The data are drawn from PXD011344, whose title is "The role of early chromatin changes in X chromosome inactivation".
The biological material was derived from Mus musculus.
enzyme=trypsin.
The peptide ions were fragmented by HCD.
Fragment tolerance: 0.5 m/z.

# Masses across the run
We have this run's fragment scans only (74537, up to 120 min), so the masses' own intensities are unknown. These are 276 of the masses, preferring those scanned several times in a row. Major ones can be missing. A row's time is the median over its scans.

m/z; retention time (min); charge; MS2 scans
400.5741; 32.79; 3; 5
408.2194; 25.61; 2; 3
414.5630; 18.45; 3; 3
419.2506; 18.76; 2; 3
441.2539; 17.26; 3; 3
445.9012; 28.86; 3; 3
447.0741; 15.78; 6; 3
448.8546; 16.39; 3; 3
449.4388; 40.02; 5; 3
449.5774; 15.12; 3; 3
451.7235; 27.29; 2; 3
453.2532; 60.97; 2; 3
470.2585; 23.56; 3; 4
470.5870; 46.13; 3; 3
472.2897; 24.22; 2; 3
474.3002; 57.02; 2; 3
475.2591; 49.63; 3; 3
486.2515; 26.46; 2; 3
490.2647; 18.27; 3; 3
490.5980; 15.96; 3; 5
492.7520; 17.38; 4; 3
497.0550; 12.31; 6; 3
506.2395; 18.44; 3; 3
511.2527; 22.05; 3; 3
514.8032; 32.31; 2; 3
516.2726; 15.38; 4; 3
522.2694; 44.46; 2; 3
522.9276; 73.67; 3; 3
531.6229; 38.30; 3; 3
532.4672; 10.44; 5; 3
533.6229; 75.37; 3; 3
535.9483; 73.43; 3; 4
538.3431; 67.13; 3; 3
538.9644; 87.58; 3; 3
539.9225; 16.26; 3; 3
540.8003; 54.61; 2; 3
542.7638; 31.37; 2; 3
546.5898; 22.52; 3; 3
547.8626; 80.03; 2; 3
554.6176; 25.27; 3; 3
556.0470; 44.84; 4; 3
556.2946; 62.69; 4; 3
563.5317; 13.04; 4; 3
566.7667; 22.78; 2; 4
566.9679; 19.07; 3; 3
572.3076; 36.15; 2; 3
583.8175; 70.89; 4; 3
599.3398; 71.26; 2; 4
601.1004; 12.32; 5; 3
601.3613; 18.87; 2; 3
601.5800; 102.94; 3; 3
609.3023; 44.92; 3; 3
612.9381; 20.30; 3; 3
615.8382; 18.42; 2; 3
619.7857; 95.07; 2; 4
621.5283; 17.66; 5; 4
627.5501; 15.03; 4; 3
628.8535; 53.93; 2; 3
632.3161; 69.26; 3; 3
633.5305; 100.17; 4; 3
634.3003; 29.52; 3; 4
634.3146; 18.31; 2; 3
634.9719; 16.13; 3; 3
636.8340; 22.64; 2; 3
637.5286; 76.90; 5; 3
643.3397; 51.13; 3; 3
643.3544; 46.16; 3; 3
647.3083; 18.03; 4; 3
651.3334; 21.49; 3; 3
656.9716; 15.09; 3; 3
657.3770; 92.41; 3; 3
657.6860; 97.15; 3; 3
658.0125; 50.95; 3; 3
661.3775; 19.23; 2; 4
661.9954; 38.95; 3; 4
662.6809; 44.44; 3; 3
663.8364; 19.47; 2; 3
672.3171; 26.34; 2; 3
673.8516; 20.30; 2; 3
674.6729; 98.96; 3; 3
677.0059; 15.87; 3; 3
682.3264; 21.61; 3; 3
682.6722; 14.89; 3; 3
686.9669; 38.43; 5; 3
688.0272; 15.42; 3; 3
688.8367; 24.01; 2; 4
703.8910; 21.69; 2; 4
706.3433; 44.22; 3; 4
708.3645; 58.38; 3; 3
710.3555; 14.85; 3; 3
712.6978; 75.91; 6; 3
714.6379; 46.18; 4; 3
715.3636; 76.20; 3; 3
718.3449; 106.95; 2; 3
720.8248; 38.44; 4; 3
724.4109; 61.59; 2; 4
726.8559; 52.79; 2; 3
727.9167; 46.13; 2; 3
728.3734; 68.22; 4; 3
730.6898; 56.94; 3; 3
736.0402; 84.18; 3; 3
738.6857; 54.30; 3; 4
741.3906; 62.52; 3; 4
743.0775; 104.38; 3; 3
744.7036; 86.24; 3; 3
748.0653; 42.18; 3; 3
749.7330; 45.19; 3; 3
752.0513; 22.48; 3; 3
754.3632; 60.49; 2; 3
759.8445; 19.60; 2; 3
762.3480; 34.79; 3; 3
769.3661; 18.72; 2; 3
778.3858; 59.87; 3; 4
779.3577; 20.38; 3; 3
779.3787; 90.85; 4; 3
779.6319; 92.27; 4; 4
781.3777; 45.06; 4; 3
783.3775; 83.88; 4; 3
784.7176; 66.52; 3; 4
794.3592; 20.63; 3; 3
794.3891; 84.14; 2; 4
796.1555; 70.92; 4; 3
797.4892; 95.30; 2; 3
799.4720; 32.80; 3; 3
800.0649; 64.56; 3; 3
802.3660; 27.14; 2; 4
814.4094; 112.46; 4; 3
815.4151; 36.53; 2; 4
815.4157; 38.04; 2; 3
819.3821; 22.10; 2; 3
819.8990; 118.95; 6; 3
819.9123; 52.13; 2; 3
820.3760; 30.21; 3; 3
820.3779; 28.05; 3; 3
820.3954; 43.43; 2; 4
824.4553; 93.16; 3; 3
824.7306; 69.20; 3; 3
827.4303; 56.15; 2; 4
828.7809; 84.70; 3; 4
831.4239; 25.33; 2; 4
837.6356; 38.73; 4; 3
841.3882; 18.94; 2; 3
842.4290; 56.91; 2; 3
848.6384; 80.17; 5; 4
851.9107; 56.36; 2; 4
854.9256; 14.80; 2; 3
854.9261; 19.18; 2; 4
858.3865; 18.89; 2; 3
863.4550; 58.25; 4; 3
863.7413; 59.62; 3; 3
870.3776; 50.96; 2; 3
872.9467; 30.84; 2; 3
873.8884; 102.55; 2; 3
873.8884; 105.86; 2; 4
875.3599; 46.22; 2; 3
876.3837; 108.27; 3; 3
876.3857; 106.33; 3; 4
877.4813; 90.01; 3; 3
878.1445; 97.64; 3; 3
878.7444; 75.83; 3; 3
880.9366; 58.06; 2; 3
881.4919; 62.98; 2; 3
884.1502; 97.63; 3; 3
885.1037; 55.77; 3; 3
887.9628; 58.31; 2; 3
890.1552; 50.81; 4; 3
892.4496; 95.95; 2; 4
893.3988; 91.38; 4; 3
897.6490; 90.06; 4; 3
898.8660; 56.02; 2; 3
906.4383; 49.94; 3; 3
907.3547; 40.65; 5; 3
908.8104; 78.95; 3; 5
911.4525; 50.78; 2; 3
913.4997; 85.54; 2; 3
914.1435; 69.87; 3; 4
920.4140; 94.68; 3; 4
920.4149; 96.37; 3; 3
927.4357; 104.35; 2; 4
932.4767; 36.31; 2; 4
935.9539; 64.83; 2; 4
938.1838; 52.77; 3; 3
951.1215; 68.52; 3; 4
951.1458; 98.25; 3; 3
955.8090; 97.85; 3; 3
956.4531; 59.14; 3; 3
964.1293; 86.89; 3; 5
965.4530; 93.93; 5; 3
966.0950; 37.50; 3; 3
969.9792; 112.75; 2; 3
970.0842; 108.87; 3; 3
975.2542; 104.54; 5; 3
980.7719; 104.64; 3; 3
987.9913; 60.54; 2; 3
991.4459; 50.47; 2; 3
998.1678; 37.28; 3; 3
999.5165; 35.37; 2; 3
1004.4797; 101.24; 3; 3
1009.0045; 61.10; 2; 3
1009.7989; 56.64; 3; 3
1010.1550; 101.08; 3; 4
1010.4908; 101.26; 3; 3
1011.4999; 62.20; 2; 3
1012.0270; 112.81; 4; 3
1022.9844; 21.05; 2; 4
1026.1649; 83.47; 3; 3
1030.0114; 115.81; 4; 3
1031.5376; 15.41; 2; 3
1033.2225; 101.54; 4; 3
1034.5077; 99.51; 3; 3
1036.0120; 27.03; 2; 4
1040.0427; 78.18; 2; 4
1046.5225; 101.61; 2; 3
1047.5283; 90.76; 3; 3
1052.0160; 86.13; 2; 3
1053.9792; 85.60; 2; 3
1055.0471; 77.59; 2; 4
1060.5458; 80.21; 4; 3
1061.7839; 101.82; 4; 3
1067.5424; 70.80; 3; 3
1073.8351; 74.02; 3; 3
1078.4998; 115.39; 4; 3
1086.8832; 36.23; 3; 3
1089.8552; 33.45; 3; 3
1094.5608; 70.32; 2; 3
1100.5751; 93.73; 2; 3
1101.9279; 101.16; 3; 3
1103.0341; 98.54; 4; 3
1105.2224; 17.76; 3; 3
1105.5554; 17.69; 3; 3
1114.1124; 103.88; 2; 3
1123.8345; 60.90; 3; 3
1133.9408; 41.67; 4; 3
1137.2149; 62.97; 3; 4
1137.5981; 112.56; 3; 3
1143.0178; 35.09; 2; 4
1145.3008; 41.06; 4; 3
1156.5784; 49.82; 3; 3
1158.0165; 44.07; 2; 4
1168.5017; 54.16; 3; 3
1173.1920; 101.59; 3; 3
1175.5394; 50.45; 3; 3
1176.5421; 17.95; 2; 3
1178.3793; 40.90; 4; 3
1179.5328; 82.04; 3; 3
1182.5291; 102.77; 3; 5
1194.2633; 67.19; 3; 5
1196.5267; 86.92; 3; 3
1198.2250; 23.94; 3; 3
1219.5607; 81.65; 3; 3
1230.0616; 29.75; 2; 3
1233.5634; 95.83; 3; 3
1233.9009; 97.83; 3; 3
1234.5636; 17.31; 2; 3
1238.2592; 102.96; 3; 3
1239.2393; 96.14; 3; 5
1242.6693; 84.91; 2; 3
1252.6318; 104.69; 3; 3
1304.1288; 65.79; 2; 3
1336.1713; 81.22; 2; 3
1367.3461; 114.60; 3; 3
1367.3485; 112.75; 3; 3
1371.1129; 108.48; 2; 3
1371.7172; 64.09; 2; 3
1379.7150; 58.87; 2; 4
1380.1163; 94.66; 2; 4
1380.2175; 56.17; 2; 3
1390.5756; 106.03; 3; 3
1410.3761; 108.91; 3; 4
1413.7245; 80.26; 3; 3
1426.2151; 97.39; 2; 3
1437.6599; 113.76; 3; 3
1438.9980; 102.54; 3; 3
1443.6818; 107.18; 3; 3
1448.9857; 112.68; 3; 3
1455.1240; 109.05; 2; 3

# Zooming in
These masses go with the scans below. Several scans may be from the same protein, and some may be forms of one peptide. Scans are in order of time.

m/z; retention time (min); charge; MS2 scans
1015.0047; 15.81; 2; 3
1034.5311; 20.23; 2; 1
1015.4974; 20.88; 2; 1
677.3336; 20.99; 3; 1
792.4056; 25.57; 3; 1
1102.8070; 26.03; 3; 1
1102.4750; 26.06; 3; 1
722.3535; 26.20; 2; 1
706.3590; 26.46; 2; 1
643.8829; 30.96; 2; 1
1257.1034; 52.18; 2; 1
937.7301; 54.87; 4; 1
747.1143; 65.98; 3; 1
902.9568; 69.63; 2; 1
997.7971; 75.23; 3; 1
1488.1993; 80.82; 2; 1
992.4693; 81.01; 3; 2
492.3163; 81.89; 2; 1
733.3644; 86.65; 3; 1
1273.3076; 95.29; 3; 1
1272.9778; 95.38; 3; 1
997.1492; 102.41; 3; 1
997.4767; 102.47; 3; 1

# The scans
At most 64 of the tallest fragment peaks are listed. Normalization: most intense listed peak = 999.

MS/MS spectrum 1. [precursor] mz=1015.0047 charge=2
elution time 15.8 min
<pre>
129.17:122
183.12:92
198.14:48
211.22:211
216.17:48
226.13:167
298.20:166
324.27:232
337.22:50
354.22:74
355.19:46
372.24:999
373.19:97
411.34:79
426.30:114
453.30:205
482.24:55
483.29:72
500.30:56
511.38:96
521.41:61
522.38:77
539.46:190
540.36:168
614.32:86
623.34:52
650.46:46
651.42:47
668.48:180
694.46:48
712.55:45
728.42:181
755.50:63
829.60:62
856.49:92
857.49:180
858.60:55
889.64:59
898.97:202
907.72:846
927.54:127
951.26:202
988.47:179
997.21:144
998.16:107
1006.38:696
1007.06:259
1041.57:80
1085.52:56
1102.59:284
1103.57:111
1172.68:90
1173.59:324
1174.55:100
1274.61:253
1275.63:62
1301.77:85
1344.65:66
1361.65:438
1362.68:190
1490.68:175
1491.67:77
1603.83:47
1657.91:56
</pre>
First choice: KSPLIESTANMENNQPQK, 0.99
From: Protein phosphatase 1 regulatory subunit 12A (Ppp1r12a, Q9DBR7)
Peak identities:
* 129.17 = y1-18
* 198.14 = b2-18
* 216.17 = b2
* 354.22 = y3-18
* 372.24 = y3
* 373.19 = y3 13C
* 426.30 = b4
* 482.24 = y4-18
* 483.29 = y4-17
* 500.30 = y4
* 511.38 = a5
* 521.41 = b5-18
* 522.38 = b5-17
* 539.46 = b5
* 614.32 = y5
* 650.46 = b6-18
* 651.42 = b6-17
* 668.48 = b6
* 728.42 = y6
* 755.50 = b7
* 829.60 = b15^2+
* 856.49 = b8
* 857.49 = y7
* 858.60 = y7 13C
* 907.72 = y16^2+
* 927.54 = b9
* 951.26 = y17^2+
* 988.47 = y8
* 1006.38 = prec-18^2+
* 1041.57 = b10
* 1085.52 = y9-17
* 1102.59 = y9
* 1103.57 = y9 13C
* 1172.68 = b11
* 1173.59 = y10
* 1174.55 = y10 13C
* 1274.61 = y11
* 1275.63 = y11 13C
* 1301.77 = b12
* 1344.65 = y12-17
* 1361.65 = y12
* 1362.68 = y12 13C
* 1490.68 = y13
* 1491.67 = y13 13C
* 1603.83 = y14
* 1657.91 = b15

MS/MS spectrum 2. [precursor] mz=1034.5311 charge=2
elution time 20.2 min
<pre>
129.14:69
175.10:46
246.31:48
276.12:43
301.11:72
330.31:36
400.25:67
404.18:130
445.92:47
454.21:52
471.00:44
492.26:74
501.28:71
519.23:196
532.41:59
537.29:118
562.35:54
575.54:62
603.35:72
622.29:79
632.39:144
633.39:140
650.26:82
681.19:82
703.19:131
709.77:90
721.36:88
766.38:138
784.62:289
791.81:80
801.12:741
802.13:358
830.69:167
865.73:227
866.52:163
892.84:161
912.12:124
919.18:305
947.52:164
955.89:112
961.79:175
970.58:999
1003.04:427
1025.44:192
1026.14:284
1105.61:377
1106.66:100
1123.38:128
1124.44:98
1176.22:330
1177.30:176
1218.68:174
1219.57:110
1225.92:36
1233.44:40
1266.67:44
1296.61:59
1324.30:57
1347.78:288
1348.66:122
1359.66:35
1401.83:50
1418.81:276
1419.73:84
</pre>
First choice: TGSYGALAEISASKEAQKEK, 0.99
From: Protein phosphatase 1 regulatory subunit 12A (Ppp1r12a, Q9DBR7)
Peak identities:
* 129.14 = y1-18
* 246.31 = b3
* 276.12 = y2
* 404.18 = y3
* 519.23 = b6-18
* 532.41 = y4
* 537.29 = b6
* 603.35 = y5
* 622.29 = a7
* 632.39 = b7-18
* 650.26 = b7
* 709.77 = y13^2+
* 721.36 = b8
* 766.38 = y14^2+
* 830.69 = y16^2+
* 912.12 = y17^2+
* 947.52 = y8
* 961.79 = b19^2+
* 1025.44 = prec-18^2+
* 1105.61 = y10
* 1106.66 = y10 13C
* 1218.68 = y11
* 1219.57 = y11 13C
* 1347.78 = y12
* 1348.66 = y12 13C
* 1401.83 = y13-17
* 1418.81 = y13
* 1419.73 = y13 13C

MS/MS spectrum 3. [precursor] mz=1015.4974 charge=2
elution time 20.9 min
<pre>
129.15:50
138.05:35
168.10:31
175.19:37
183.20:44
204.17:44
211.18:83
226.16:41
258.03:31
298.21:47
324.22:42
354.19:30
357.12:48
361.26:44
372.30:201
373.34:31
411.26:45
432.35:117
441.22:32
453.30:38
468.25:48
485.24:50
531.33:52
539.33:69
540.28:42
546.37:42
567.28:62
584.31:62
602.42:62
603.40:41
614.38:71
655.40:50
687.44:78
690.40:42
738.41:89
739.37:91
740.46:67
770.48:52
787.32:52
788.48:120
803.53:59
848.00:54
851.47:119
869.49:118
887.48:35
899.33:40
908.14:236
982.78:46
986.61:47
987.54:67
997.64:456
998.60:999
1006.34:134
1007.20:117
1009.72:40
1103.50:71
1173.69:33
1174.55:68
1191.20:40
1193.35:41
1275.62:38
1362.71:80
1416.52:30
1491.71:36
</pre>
First choice: KSPLIESTANMEN(deam)NQPQK, 0.45; alternatively KSPLIESTAN(deam)MENNQPQK, 0.35
The peaks do not settle the modification site.
From: Protein phosphatase 1 regulatory subunit 12A (Ppp1r12a, Q9DBR7), if the peptide is right
Peak identities, assuming the first:
* 129.15 = y1-18
* 354.19 = y3-18
* 372.30 = y3
* 373.34 = y3 13C
* 539.33 = b5
* 614.38 = y5
* 738.41 = b7-17
* 869.49 = b16-18^2+
* 908.14 = y16^2+
* 1006.34 = prec-18^2+
* 1103.50 = y9
* 1174.55 = y10
* 1275.62 = y11
* 1362.71 = y12
* 1491.71 = y13

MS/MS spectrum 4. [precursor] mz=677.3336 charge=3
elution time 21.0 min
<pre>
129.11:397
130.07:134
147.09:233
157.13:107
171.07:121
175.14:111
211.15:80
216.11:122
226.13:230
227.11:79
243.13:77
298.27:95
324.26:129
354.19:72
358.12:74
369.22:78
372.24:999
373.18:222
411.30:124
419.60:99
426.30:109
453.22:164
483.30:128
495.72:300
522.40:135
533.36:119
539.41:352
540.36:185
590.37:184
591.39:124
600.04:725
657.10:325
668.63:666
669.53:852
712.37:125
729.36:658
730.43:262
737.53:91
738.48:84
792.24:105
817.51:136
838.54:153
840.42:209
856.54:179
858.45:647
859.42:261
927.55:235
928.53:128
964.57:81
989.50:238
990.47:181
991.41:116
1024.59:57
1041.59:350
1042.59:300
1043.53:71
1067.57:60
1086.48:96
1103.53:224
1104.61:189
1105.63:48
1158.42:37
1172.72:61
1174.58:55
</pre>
First choice: KSPLIESTANMENN(deam)QPQK, 0.35; alternatively KSPLIESTANMEN(deam)NQPQK, 0.30; alternatively KSPLIESTANMENNQ(deam)PQK, 0.25
The peaks do not settle the modification site.
From: Protein phosphatase 1 regulatory subunit 12A (Ppp1r12a, Q9DBR7)
Peak identities, assuming the first:
* 129.11 = y1-18
* 147.09 = y1
* 157.13 = b3^2+
* 216.11 = b2
* 354.19 = y3-18
* 372.24 = y3
* 373.18 = y3 13C
* 426.30 = b4
* 483.30 = y4-17
* 495.72 = y8^2+
* 522.40 = b5-17
* 539.41 = b5
* 668.63 = b6
* 712.37 = y6-17
* 729.36 = y6
* 730.43 = y6 13C
* 737.53 = y13-18^2+ or b7-18
* 838.54 = b8-18
* 840.42 = y7-18
* 856.54 = b8
* 858.45 = y7
* 927.55 = b9
* 928.53 = b9 13C
* 989.50 = y8
* 990.47 = y8 13C
* 1024.59 = b10-17
* 1041.59 = b10
* 1086.48 = y9-17
* 1103.53 = y9
* 1104.61 = y9 13C
* 1172.72 = b11
* 1174.58 = y10

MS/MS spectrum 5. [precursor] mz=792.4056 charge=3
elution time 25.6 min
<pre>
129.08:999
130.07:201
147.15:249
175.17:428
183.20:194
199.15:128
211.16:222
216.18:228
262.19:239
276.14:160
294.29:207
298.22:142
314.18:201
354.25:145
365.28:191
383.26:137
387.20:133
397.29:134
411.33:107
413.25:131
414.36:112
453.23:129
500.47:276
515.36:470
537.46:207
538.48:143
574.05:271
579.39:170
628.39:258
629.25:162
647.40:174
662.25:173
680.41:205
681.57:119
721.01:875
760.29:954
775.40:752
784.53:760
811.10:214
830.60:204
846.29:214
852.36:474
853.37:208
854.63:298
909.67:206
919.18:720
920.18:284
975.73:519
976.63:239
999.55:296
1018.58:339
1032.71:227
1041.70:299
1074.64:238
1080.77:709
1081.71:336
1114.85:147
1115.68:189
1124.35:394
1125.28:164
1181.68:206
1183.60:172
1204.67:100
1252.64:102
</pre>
Against scan 1, the neutral mass is about 346.20 Da heavier. Recurring here: scan 1's b2. Moved by the same mass, divided by the ion's charge: that scan's y6 to 1074.64 (y9 here), y16^2+ to 1080.77 (y19^2+ here), y17^2+ to 1124.35 (y20^2+ here).
First choice: KSPLIESTANMENNQPQKAFK, 0.99
From: Protein phosphatase 1 regulatory subunit 12A (Ppp1r12a, Q9DBR7)
Peak identities:
* 129.08 = y1-18
* 147.15 = y1
* 183.20 = y3^2+
* 199.15 = b2-17
* 216.18 = b2
* 276.14 = y2-18
* 294.29 = y2
* 365.28 = y3
* 721.01 = y19^3+
* 760.29 = y13^2+
* 811.10 = y14^2+
* 854.63 = y15^2+
* 919.18 = y16^2+
* 975.73 = y17^2+
* 1041.70 = b10 or b19^2+
* 1074.64 = y9
* 1080.77 = y19^2+
* 1124.35 = y20^2+

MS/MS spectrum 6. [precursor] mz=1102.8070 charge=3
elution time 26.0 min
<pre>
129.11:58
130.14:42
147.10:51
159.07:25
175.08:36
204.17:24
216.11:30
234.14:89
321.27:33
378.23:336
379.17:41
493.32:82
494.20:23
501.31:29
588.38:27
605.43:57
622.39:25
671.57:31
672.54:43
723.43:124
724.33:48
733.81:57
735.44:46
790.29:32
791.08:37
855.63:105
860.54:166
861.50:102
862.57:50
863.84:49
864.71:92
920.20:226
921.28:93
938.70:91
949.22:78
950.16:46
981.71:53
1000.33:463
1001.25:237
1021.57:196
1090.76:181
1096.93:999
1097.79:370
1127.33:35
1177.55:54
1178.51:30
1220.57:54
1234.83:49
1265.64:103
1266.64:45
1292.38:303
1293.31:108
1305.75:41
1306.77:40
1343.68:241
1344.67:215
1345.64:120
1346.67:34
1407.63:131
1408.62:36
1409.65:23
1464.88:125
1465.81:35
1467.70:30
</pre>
First choice: RSTGVSFWTQDSDEN(deam)EQERQSDTEDGSSK, 0.45; alternatively RSTGVSFWTQDSDENEQERQSDTEDGSSK via the M+1 peak, 0.40; alternatively RSTGVSFWTQDSDENEQ(deam)ERQSDTEDGSSK, 0.10
From: Protein phosphatase 1 regulatory subunit 12A (Ppp1r12a, Q9DBR7)
Peak identities, assuming the first:
* 147.10 = y1
* 159.07 = imm(W)
* 234.14 = y2
* 321.27 = y3
* 378.23 = y4
* 379.17 = y4 13C
* 493.32 = y5
* 494.20 = y5 13C
* 501.31 = b5
* 588.38 = b6
* 622.39 = y6
* 723.43 = y7
* 724.33 = y7 13C
* 733.81 = y13^2+
* 735.44 = b7
* 1021.57 = y18^2+
* 1096.93 = prec-18^3+
* 1265.64 = b11
* 1266.64 = b11 13C
* 1292.38 = b22^2+
* 1407.63 = b24^2+
* 1464.88 = b25^2+
* 1467.70 = b13

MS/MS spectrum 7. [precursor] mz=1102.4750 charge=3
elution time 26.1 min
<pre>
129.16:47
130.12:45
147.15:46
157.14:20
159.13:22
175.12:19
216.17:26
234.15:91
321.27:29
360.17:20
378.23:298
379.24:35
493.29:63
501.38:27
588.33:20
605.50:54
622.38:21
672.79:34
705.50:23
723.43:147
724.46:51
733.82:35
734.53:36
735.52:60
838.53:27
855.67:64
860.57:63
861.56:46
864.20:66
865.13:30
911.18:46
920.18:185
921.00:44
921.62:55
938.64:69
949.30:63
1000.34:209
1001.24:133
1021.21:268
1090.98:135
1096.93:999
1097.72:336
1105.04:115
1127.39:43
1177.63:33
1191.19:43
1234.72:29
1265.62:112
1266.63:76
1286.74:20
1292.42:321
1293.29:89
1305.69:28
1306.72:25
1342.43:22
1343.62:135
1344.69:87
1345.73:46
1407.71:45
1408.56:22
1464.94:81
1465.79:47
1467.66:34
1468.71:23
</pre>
First choice: RSTGVSFWTQDSDENEQERQSDTEDGSSK, 0.99
From: Protein phosphatase 1 regulatory subunit 12A (Ppp1r12a, Q9DBR7)
Peak identities:
* 147.15 = y1
* 159.13 = imm(W)
* 234.15 = y2
* 321.27 = y3
* 378.23 = y4
* 379.24 = y4 13C
* 493.29 = y5
* 501.38 = b5
* 588.33 = b6
* 605.50 = y11^2+
* 622.38 = y6
* 723.43 = y7
* 724.46 = y7 13C
* 733.82 = y13^2+
* 735.52 = b7
* 838.53 = y8
* 920.18 = y16^2+
* 921.62 = b8
* 1021.21 = y18^2+
* 1096.93 = prec-18^3+
* 1191.19 = b20^2+
* 1234.72 = b21^2+
* 1265.62 = b11
* 1266.63 = b11 13C
* 1292.42 = b22^2+
* 1464.94 = b25^2+
* 1467.66 = b13
* 1468.71 = b13 13C

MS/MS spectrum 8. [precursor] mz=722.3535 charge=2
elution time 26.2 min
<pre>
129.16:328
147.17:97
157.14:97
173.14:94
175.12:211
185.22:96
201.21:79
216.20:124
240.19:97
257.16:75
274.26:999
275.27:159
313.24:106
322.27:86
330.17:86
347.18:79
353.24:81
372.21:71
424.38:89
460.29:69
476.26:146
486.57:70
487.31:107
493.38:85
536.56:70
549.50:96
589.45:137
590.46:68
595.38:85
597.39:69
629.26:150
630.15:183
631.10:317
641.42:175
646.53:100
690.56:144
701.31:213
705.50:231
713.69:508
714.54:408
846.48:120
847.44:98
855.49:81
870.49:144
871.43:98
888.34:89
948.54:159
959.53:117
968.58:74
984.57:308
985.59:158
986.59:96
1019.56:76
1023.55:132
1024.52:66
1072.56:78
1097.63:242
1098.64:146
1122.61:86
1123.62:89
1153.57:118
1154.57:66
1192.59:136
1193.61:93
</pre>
First choice: QW(diox)LNSGHISDVR, 0.90
From: Protein phosphatase 1 regulatory subunit 12A (Ppp1r12a, Q9DBR7)
Peak identities:
* 157.14 = y1-18
* 175.12 = y1
* 257.16 = y2-17
* 274.26 = y2
* 330.17 = b2-17
* 347.18 = b2
* 372.21 = y3-17
* 460.29 = b3
* 476.26 = y4
* 549.50 = y10^2+
* 589.45 = y5
* 590.46 = y5 13C
* 701.31 = b6-17
* 713.69 = prec-18^2+
* 855.49 = b7
* 870.49 = y8
* 871.43 = y8 13C
* 968.58 = b8
* 984.57 = y9
* 985.59 = y9 13C
* 1097.63 = y10
* 1098.64 = y10 13C
* 1153.57 = b10-17
* 1154.57 = b10-17 13C

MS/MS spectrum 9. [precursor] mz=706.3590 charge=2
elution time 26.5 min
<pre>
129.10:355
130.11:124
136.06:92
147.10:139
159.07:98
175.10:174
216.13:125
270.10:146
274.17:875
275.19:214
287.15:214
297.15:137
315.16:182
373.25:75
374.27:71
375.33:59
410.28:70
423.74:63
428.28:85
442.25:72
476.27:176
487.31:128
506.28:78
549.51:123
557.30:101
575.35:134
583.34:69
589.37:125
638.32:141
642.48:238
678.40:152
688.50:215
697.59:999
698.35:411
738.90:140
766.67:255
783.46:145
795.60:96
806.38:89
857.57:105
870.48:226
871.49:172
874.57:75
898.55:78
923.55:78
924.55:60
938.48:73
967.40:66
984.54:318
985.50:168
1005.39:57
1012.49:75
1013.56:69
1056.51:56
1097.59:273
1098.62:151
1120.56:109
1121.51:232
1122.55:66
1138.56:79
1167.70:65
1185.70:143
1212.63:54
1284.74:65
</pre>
Relative to scan 8, this peptide measures about 31.99 Da lighter. The peaks in common include scan 8's y1, y2, y4, y5, y8, y9, y10 and y10^2+. Shifted by that mass: that scan's b2 to 315.16, b3 to 428.28.
First choice: QWLNSGHISDVR, 0.99
From: Protein phosphatase 1 regulatory subunit 12A (Ppp1r12a, Q9DBR7)
Peak identities:
* 159.07 = imm(W)
* 175.10 = y1
* 274.17 = y2
* 287.15 = a2
* 297.15 = b2-18
* 315.16 = b2
* 410.28 = b3-18
* 428.28 = b3
* 476.27 = y4
* 549.51 = y10^2+
* 589.37 = y5
* 642.48 = y11^2+
* 697.59 = prec-18^2+
* 783.46 = y7
* 806.38 = b7-17
* 870.48 = y8
* 967.40 = y9-17
* 984.54 = y9
* 985.50 = y9 13C
* 1005.39 = b9-18
* 1097.59 = y10
* 1098.62 = y10 13C
* 1120.56 = b10-18
* 1121.51 = b10-17
* 1122.55 = b10-17 13C
* 1138.56 = b10

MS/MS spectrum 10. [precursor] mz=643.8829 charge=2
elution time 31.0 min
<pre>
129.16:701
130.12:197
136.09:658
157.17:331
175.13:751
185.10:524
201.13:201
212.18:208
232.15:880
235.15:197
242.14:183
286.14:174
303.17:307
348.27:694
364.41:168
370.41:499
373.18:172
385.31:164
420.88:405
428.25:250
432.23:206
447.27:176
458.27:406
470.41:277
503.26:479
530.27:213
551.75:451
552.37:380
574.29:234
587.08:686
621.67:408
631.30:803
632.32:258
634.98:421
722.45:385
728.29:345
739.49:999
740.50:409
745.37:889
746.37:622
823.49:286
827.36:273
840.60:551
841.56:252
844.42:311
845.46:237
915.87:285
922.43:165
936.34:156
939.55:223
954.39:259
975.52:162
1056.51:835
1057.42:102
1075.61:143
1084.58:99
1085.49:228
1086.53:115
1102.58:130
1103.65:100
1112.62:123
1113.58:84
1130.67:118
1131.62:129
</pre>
First choice: LAYVTPTIPRR, 0.99
From: Protein phosphatase 1 regulatory subunit 12A (Ppp1r12a, Q9DBR7)
Peak identities:
* 136.09 = imm(Y)
* 157.17 = a2 or y1-18
* 175.13 = y1
* 185.10 = b2
* 348.27 = b3
* 370.41 = y6^2+
* 420.88 = y7^2+
* 428.25 = y3
* 447.27 = b4
* 470.41 = y8^2+
* 530.27 = b5-18
* 551.75 = y9^2+
* 634.98 = prec-18^2+
* 739.49 = y6
* 740.50 = y6 13C
* 823.49 = y7-17
* 840.60 = y7
* 939.55 = y8
* 1084.58 = y9-18 or a10
* 1102.58 = y9
* 1103.65 = y9 13C
* 1112.62 = b10
* 1113.58 = b10 13C

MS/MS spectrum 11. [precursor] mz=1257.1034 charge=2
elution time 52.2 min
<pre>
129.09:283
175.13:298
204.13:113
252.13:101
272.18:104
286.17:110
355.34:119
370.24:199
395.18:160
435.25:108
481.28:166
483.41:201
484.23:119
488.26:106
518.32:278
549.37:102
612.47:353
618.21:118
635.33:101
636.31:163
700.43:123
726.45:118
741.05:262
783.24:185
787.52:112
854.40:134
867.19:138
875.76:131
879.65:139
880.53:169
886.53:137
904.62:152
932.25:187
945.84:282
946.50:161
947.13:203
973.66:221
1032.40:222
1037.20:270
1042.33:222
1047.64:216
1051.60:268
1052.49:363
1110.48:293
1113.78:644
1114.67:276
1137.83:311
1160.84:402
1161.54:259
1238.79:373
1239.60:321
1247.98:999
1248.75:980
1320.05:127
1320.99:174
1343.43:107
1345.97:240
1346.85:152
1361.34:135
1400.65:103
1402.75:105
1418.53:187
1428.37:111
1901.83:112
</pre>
First choice: KQLIEPVQYDEQGMAFSTSEGR, 0.90
From: Small ribosomal subunit protein uS9m (Mrps9, Q9D7N3)
Peak identities:
* 175.13 = y1
* 370.24 = b3
* 483.41 = b4
* 549.37 = y5
* 612.47 = b5
* 618.21 = y6-18
* 636.31 = y6
* 783.24 = y7
* 854.40 = y8
* 1042.33 = y10
* 1247.98 = prec-18^2+
* 1901.83 = y17

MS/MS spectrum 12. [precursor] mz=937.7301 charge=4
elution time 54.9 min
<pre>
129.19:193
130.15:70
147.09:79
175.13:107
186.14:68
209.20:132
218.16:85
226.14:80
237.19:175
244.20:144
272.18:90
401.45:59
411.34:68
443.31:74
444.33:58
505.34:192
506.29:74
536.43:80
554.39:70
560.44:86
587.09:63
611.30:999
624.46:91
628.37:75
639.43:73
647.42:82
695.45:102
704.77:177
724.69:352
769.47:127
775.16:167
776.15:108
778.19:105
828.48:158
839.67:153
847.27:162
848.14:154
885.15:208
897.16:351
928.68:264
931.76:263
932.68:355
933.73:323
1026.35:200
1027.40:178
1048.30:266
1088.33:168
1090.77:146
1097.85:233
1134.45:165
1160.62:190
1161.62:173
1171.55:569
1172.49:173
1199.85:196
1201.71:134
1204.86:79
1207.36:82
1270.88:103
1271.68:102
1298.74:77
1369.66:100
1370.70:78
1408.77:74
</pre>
First choice: HVSLNLAKDQTEAFVDVSVASQPHLSAQQSPSTQK, 0.90
From: Outer kinetochore KNL1 complex subunit KNL1 (Knl1, Q66JQ7)
Peak identities:
* 147.09 = y1
* 209.20 = a2
* 237.19 = b2
* 560.44 = y5
* 647.42 = y6
* 704.77 = y13^2+ or b13^2+
* 778.19 = b14^2+
* 885.15 = b16^2+
* 1048.30 = y20^2+
* 1097.85 = y21^2+ or b21-18^2+
* 1171.55 = y22^2+ or y33^3+
* 1408.77 = y13

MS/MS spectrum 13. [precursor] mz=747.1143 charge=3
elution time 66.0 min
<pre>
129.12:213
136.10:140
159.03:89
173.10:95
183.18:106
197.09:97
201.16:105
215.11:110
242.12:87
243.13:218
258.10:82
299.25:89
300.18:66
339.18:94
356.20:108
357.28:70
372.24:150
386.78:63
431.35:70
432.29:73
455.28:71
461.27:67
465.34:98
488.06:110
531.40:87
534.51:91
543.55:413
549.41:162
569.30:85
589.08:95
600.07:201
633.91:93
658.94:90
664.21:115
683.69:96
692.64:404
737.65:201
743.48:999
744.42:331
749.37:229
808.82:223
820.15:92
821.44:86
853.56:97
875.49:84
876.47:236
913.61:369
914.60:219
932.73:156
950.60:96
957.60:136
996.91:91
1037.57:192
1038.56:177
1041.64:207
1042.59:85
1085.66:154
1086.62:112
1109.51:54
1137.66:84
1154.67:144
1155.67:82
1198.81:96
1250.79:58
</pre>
First choice: KGILHPTPIQIQGIPTILSGR, 0.99
From: Probable ATP-dependent RNA helicase DDX41 (Ddx41, Q91VN6)
Peak identities:
* 215.11 = y2-17
* 299.25 = b3
* 372.24 = y7^2+
* 432.29 = y4
* 531.40 = b5-18
* 534.51 = b10-18^2+
* 543.55 = b10^2+
* 549.41 = b5
* 600.07 = b11^2+
* 664.21 = b12^2+
* 692.64 = b13^2+
* 743.48 = y7
* 744.42 = y7 13C
* 913.61 = y9
* 957.60 = b9
* 1041.64 = y10
* 1042.59 = y10 13C
* 1085.66 = b10
* 1086.62 = b10 13C
* 1137.66 = y11-17
* 1154.67 = y11
* 1155.67 = y11 13C
* 1198.81 = b11

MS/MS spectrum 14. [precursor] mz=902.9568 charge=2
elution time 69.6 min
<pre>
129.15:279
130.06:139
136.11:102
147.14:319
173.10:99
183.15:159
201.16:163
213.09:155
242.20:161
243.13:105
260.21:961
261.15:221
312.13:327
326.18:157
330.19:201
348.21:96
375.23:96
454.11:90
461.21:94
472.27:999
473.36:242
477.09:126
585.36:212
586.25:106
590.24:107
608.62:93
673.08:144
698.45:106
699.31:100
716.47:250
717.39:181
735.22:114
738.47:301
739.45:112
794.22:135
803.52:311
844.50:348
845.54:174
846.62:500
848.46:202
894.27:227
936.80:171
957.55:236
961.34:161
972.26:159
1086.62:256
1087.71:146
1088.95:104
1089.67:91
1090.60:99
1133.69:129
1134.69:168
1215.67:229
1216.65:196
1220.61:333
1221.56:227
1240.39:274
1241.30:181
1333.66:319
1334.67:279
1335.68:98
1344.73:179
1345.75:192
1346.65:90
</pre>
First choice: ISEMEEELKMLPDLK, 0.99
From: Protein phosphatase 1 regulatory subunit 12A (Ppp1r12a, Q9DBR7)
Peak identities:
* 129.15 = y1-18
* 147.14 = y1
* 173.10 = a2
* 183.15 = b2-18
* 201.16 = b2
* 242.20 = y2-18
* 260.21 = y2
* 312.13 = b3-18
* 330.19 = b3
* 375.23 = y3
* 461.21 = b4
* 472.27 = y4
* 473.36 = y4 13C
* 585.36 = y5
* 586.25 = y5 13C
* 590.24 = b5
* 608.62 = y10^2+
* 673.08 = y11^2+
* 698.45 = y6-18
* 716.47 = y6
* 738.47 = y12^2+
* 844.50 = y7
* 845.54 = y7 13C
* 846.62 = y14^2+
* 848.46 = b7
* 957.55 = y8
* 961.34 = b8
* 1086.62 = y9
* 1087.71 = y9 13C
* 1089.67 = b9
* 1215.67 = y10
* 1216.65 = y10 13C
* 1220.61 = b10
* 1221.56 = b10 13C
* 1333.66 = b11
* 1334.67 = b11 13C
* 1344.73 = y11

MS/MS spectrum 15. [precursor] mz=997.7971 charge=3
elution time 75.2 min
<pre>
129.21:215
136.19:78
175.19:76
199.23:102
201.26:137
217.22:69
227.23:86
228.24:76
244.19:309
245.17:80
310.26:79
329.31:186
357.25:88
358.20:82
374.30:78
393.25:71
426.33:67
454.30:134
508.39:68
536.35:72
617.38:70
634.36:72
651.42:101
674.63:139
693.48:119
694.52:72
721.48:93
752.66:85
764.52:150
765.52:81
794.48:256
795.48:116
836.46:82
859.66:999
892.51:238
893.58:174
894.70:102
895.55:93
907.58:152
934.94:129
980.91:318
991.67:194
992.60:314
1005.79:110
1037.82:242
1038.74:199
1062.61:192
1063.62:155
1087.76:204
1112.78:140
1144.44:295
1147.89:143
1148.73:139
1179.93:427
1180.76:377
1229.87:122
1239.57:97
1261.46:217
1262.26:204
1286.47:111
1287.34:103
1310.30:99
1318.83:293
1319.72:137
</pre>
First choice: GADINYANVDGLTALHQACIDDNVDM(ox)VK, 0.90
From: Protein phosphatase 1 regulatory subunit 12A (Ppp1r12a, Q9DBR7)
Peak identities:
* 129.21 = b2 or y1-18
* 136.19 = imm(Y)
* 244.19 = b3
* 357.25 = b4
* 393.25 = y3
* 508.39 = y4
* 617.38 = b6-17
* 634.36 = b6
* 721.48 = y6
* 752.66 = y13^2+
* 836.46 = y7
* 1037.82 = y19^2+
* 1144.44 = y21^2+
* 1179.93 = y22^2+
* 1261.46 = y23^2+

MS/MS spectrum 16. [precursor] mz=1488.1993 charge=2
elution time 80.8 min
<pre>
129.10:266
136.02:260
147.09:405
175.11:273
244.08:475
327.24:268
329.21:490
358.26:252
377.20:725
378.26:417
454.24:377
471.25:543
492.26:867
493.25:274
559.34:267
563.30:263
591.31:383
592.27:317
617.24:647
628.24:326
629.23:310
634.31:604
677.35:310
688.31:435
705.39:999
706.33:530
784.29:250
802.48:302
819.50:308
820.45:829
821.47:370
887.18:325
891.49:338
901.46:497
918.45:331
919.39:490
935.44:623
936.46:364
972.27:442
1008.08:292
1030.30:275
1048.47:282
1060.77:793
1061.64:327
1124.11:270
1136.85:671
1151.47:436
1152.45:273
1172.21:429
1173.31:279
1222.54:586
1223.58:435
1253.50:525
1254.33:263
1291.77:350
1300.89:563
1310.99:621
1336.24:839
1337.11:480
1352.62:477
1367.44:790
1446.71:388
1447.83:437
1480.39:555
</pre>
Relative to scan 15, this peptide measures about 15.99 Da lighter. Shared peaks include that scan's b3 and b6. Shifted by that mass: scan 15's y3 to 377.20, y4 to 492.26, y7 to 820.45.
First choice: GADINYANVDGLTALHQACIDDNVDMVK, 0.99
From: Protein phosphatase 1 regulatory subunit 12A (Ppp1r12a, Q9DBR7)
Peak identities:
* 129.10 = b2
* 136.02 = imm(Y)
* 147.09 = y1
* 244.08 = b3
* 329.21 = a4
* 377.20 = y3
* 454.24 = b5-17
* 471.25 = b5
* 492.26 = y4
* 493.25 = y4 13C
* 591.31 = y5
* 617.24 = b6-17
* 634.31 = b6
* 677.35 = a7
* 688.31 = b7-17
* 705.39 = y6 or b7
* 819.50 = b8
* 820.45 = y7
* 821.47 = y7 13C
* 887.18 = y16^2+
* 901.46 = b9-17
* 918.45 = b9
* 935.44 = y8
* 936.46 = y8 13C
* 972.27 = y18^2+
* 1048.47 = y9
* 1151.47 = y10
* 1152.45 = y10 13C
* 1222.54 = y11
* 1223.58 = y11 13C

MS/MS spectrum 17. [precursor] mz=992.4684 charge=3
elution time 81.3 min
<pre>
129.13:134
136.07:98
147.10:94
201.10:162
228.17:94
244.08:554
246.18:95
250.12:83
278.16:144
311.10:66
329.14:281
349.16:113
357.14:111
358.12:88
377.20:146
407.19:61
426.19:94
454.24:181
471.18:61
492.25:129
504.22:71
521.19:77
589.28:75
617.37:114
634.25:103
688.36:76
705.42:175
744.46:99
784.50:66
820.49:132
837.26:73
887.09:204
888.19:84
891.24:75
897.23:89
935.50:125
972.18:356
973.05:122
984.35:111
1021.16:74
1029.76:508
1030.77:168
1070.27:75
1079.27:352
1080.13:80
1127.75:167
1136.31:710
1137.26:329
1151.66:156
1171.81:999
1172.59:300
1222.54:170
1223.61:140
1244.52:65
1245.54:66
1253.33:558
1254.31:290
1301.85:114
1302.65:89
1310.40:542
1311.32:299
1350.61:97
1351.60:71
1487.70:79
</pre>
Same neutral mass as scan 16, in a different charge state and at about the same time. Recurring here: that scan's y3, y4, y7, y8, y10, y11, y16^2+ and y18^2+.
First choice: GADINYANVDGLTALHQACIDDNVDMVK, 0.99
From: Protein phosphatase 1 regulatory subunit 12A (Ppp1r12a, Q9DBR7)
Peak identities:
* 129.13 = b2
* 136.07 = imm(Y)
* 147.10 = y1
* 228.17 = y2-18
* 244.08 = b3
* 246.18 = y2
* 329.14 = a4
* 357.14 = b4
* 377.20 = y3
* 454.24 = b5-17
* 471.18 = b5
* 492.25 = y4
* 617.37 = b6-17
* 634.25 = b6
* 705.42 = y6 or b7
* 744.46 = y13^2+
* 820.49 = y7
* 887.09 = y16^2+
* 935.50 = y8
* 972.18 = y18^2+
* 1029.76 = y19^2+
* 1079.27 = y20^2+
* 1136.31 = y21^2+ or b22^2+
* 1151.66 = y10
* 1171.81 = y22^2+
* 1222.54 = y11
* 1223.61 = y11 13C
* 1253.33 = y23^2+
* 1310.40 = y24^2+
* 1350.61 = y12
* 1351.60 = y12 13C
* 1487.70 = y13

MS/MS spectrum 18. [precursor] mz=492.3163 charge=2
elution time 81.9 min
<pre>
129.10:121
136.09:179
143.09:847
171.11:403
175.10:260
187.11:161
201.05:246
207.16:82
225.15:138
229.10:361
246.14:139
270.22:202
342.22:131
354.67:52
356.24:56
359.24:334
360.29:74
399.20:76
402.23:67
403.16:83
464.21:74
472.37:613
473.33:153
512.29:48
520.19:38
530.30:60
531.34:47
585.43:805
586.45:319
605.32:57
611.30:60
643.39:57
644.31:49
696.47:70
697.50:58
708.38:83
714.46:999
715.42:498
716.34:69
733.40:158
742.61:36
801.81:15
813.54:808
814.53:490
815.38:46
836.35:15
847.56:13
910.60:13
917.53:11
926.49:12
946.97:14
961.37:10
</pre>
First choice: GIVELLLAR, 0.99
From: Receptor-interacting serine/threonine-protein kinase 4 (Ripk4, Q9ERK0)
Peak identities:
* 143.09 = a2
* 171.11 = b2
* 175.10 = y1
* 229.10 = y2-17
* 246.14 = y2
* 270.22 = b3
* 342.22 = y3-17
* 359.24 = y3
* 360.29 = y3 13C
* 399.20 = b4
* 472.37 = y4
* 473.33 = y4 13C
* 512.29 = b5
* 585.43 = y5
* 586.45 = y5 13C
* 696.47 = y6-18
* 714.46 = y6
* 715.42 = y6 13C
* 813.54 = y7
* 814.53 = y7 13C

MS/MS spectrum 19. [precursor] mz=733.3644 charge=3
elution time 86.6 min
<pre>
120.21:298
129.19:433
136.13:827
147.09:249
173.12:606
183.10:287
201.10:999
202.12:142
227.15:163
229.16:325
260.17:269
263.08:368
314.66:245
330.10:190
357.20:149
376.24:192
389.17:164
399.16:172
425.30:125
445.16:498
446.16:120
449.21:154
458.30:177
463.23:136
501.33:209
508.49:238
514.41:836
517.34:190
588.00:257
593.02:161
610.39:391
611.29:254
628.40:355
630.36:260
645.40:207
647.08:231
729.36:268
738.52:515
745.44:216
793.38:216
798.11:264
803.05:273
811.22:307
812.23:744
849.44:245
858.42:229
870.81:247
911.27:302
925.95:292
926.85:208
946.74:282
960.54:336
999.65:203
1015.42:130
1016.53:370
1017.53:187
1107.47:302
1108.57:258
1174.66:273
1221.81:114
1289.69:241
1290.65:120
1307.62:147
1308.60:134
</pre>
First choice: EAFDLFDADGTGTIDIKELK, 0.99
From: Centrin-2 (Cetn2, Q9R1K9)
Peak identities:
* 120.21 = imm(F)
* 129.19 = y1-18
* 147.09 = y1
* 173.12 = a2
* 183.10 = b2-18
* 201.10 = b2
* 260.17 = y2
* 330.10 = b3-18
* 389.17 = y3
* 445.16 = b4-18
* 446.16 = b4-18 13C
* 463.23 = b4
* 517.34 = y4
* 588.00 = y11^2+
* 630.36 = y5
* 645.40 = y12^2+
* 738.52 = y14^2+
* 745.44 = y6
* 803.05 = y15-18^2+
* 812.23 = y15^2+
* 858.42 = y7
* 925.95 = y17^2+
* 999.65 = y18^2+ or y9-17
* 1016.53 = y9
* 1017.53 = y9 13C
* 1174.66 = y11
* 1289.69 = y12
* 1290.65 = y12 13C

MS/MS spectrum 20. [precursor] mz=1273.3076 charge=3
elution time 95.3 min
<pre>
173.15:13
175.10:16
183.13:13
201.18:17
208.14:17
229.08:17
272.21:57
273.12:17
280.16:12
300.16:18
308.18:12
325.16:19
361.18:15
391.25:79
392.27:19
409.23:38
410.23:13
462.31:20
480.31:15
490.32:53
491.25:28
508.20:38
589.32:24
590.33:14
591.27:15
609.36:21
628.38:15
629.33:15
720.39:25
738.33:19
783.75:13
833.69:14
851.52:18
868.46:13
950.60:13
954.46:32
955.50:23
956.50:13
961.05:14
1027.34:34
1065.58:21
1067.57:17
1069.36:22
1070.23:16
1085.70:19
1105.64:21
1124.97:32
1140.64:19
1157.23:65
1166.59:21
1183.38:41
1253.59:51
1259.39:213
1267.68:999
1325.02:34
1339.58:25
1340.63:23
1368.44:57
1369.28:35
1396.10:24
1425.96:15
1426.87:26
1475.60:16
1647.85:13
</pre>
First choice: QPVTVTELVDSGILRPSTVNELESGQ(deam)ISYDEVGER, 0.75; alternatively QPVTVTELVDSGILRPSTVN(deam)ELESGQISYDEVGER, 0.05
The peaks do not settle the modification site.
From: Desmoplakin (Dsp, E9Q557), if the peptide is right
Peak identities, assuming the first:
* 409.23 = b4-17
* 410.23 = b4-17 13C
* 589.32 = y5
* 609.36 = b6-17
* 954.46 = y8
* 955.50 = y8 13C
* 1065.58 = b10-17
* 1105.64 = y20^2+
* 1253.59 = y11
* 1267.68 = prec-18^3+

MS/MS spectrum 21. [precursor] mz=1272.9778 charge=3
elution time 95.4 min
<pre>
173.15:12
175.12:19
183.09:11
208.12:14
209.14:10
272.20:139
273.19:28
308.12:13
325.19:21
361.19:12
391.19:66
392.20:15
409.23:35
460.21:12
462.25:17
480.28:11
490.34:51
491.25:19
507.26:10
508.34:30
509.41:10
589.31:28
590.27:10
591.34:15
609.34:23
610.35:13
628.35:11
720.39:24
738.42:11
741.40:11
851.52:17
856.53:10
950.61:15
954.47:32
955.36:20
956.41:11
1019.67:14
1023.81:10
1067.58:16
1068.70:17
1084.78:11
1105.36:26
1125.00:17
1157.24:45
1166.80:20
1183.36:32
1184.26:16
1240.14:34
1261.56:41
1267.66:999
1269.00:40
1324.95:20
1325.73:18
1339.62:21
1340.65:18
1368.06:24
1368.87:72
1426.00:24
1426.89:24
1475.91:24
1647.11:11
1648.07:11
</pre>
First choice: QPVTVTELVDSGILRPSTVNELESGQISYDEVGER, 0.90
From: Desmoplakin (Dsp, E9Q557)
Peak identities:
* 325.19 = b3
* 409.23 = b4-17
* 508.34 = b5-17
* 509.41 = b5-17 13C
* 589.31 = y5
* 590.27 = y5 13C
* 609.34 = b6-17
* 954.47 = y8
* 955.36 = y8 13C
* 1105.36 = y20^2+
* 1183.36 = y21^2+
* 1324.95 = y24^2+
* 1368.06 = y25^2+
* 1426.00 = y26^2+
* 1475.91 = b28^2+

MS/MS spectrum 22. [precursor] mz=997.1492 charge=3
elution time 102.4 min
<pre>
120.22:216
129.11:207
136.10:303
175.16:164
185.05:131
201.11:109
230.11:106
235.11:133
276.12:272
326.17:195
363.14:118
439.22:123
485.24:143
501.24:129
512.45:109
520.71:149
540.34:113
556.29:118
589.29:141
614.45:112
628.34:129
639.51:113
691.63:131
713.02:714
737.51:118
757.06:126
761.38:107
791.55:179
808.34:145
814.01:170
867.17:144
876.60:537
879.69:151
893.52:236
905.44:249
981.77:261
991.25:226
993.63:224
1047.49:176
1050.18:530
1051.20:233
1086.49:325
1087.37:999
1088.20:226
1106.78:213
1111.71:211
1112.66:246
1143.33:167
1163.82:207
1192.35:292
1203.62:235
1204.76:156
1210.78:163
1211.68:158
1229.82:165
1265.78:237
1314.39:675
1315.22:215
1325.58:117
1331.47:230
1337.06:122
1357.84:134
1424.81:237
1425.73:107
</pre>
First choice: GAFSPFGNIIDLSMDPPRNCAFVTYEK, 0.99
From: Negative elongation factor E (Nelfe, P19426)
Peak identities:
* 120.22 = imm(F)
* 129.11 = b2 or y1-18
* 136.10 = imm(Y)
* 276.12 = y2 or b3
* 363.14 = b4
* 439.22 = y3
* 540.34 = y4
* 589.29 = b6-18
* 639.51 = y5
* 713.02 = y12^2+
* 761.38 = b8-17 or y13-18^2+
* 876.60 = y23^3+
* 879.69 = y15^2+
* 991.25 = prec-18^3+
* 993.63 = y17^2+
* 1050.18 = y18^2+
* 1106.78 = y19^2+
* 1163.82 = y20^2+
* 1192.35 = y21^2+
* 1265.78 = y22^2+
* 1314.39 = y23^2+
* 1357.84 = y24^2+ or b25^2+
* 1424.81 = y12
* 1425.73 = y12 13C

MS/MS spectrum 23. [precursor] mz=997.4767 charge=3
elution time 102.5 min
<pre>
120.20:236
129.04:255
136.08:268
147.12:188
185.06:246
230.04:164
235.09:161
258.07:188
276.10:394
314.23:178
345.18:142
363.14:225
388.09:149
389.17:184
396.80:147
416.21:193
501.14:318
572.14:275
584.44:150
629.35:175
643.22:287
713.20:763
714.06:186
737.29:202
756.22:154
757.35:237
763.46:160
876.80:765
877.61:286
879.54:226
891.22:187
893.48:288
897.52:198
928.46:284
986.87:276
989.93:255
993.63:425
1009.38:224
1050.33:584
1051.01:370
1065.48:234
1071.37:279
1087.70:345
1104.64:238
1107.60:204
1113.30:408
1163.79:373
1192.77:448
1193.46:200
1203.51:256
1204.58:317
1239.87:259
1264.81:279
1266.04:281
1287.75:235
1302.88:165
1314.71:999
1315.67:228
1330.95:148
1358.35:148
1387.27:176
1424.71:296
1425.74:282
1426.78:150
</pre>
Compared with scan 22, this peptide measures about 0.98 Da heavier. Shared peaks include scan 22's y12^2+, y17^2+, y18^2+, y20^2+, y21^2+, y22^2+, y23^2+ and y23^3+.
First choice: GAFSPFGNIIDLSMDPPRN(deam)CAFVTYEK, 0.55; alternatively GAFSPFGN(deam)IIDLSMDPPRNCAFVTYEK, 0.20
The peaks do not settle the modification site.
From: Negative elongation factor E (Nelfe, P19426), if the peptide is right
Peak identities, assuming the first:
* 120.20 = imm(F)
* 129.04 = b2
* 136.08 = imm(Y)
* 147.12 = y1
* 258.07 = b3-18 or y2-18
* 276.10 = y2 or b3
* 345.18 = b4-18
* 363.14 = b4
* 713.20 = y12^2+
* 876.80 = y23^3+
* 891.22 = b9
* 993.63 = y17^2+
* 1050.33 = y18^2+
* 1163.79 = y20^2+
* 1192.77 = y21^2+
* 1204.58 = a12
* 1266.04 = y22^2+
* 1314.71 = y23^2+
* 1358.35 = y24^2+ or b25^2+

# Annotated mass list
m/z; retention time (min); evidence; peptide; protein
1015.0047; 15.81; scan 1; KSPLIESTANMENNQPQK; Ppp1r12a
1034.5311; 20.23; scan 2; TGSYGALAEISASKEAQKEK; Ppp1r12a
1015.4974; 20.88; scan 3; KSPLIESTANMEN(deam)NQPQK (only a guess); Ppp1r12a, if the peptide is right
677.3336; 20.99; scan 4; KSPLIESTANMENN(deam)QPQK (site uncertain); Ppp1r12a
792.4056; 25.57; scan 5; KSPLIESTANMENNQPQKAFK; Ppp1r12a
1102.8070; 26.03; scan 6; RSTGVSFWTQDSDEN(deam)EQERQSDTEDGSSK (modification uncertain); Ppp1r12a
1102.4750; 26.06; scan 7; RSTGVSFWTQDSDENEQERQSDTEDGSSK; Ppp1r12a
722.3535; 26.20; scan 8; QW(diox)LNSGHISDVR; Ppp1r12a
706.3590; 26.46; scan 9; QWLNSGHISDVR; Ppp1r12a
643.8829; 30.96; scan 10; LAYVTPTIPRR; Ppp1r12a
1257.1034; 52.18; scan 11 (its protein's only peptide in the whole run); KQLIEPVQYDEQGMAFSTSEGR; Mrps9 (rests on one peptide)
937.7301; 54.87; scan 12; HVSLNLAKDQTEAFVDVSVASQPHLSAQQSPSTQK; Knl1
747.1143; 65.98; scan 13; KGILHPTPIQIQGIPTILSGR; Ddx41
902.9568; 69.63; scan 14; ISEMEEELKMLPDLK; Ppp1r12a
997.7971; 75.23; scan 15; GADINYANVDGLTALHQACIDDNVDM(ox)VK; Ppp1r12a
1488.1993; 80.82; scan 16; GADINYANVDGLTALHQACIDDNVDMVK; Ppp1r12a
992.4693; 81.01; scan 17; GADINYANVDGLTALHQACIDDNVDMVK; Ppp1r12a
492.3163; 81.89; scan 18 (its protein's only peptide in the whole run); GIVELLLAR; Ripk4 (rests on one peptide)
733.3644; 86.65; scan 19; EAFDLFDADGTGTIDIKELK; Cetn2
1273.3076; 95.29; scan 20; QPVTVTELVDSGILRPSTVNELESGQ(deam)ISYDEVGER (uncertain); Dsp, if the peptide is right
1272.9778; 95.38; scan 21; QPVTVTELVDSGILRPSTVNELESGQISYDEVGER; Dsp
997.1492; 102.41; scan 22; GAFSPFGNIIDLSMDPPRNCAFVTYEK; Nelfe
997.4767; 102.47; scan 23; GAFSPFGNIIDLSMDPPRN(deam)CAFVTYEK (uncertain); Nelfe, if the peptide is right

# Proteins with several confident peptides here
- Scans 1, 2, 4, 5, 6, 7, 8, 9, 10, 14, 15, 16 and 17: 8 peptides of Protein phosphatase 1 regulatory subunit 12A (Ppp1r12a, Q9DBR7). These scans cover residues 63-90, 183-194, 298-318, 443-462, 494-504, 850-878 and 993-1007 of its 1029 residues. Scan 3 may belong here too.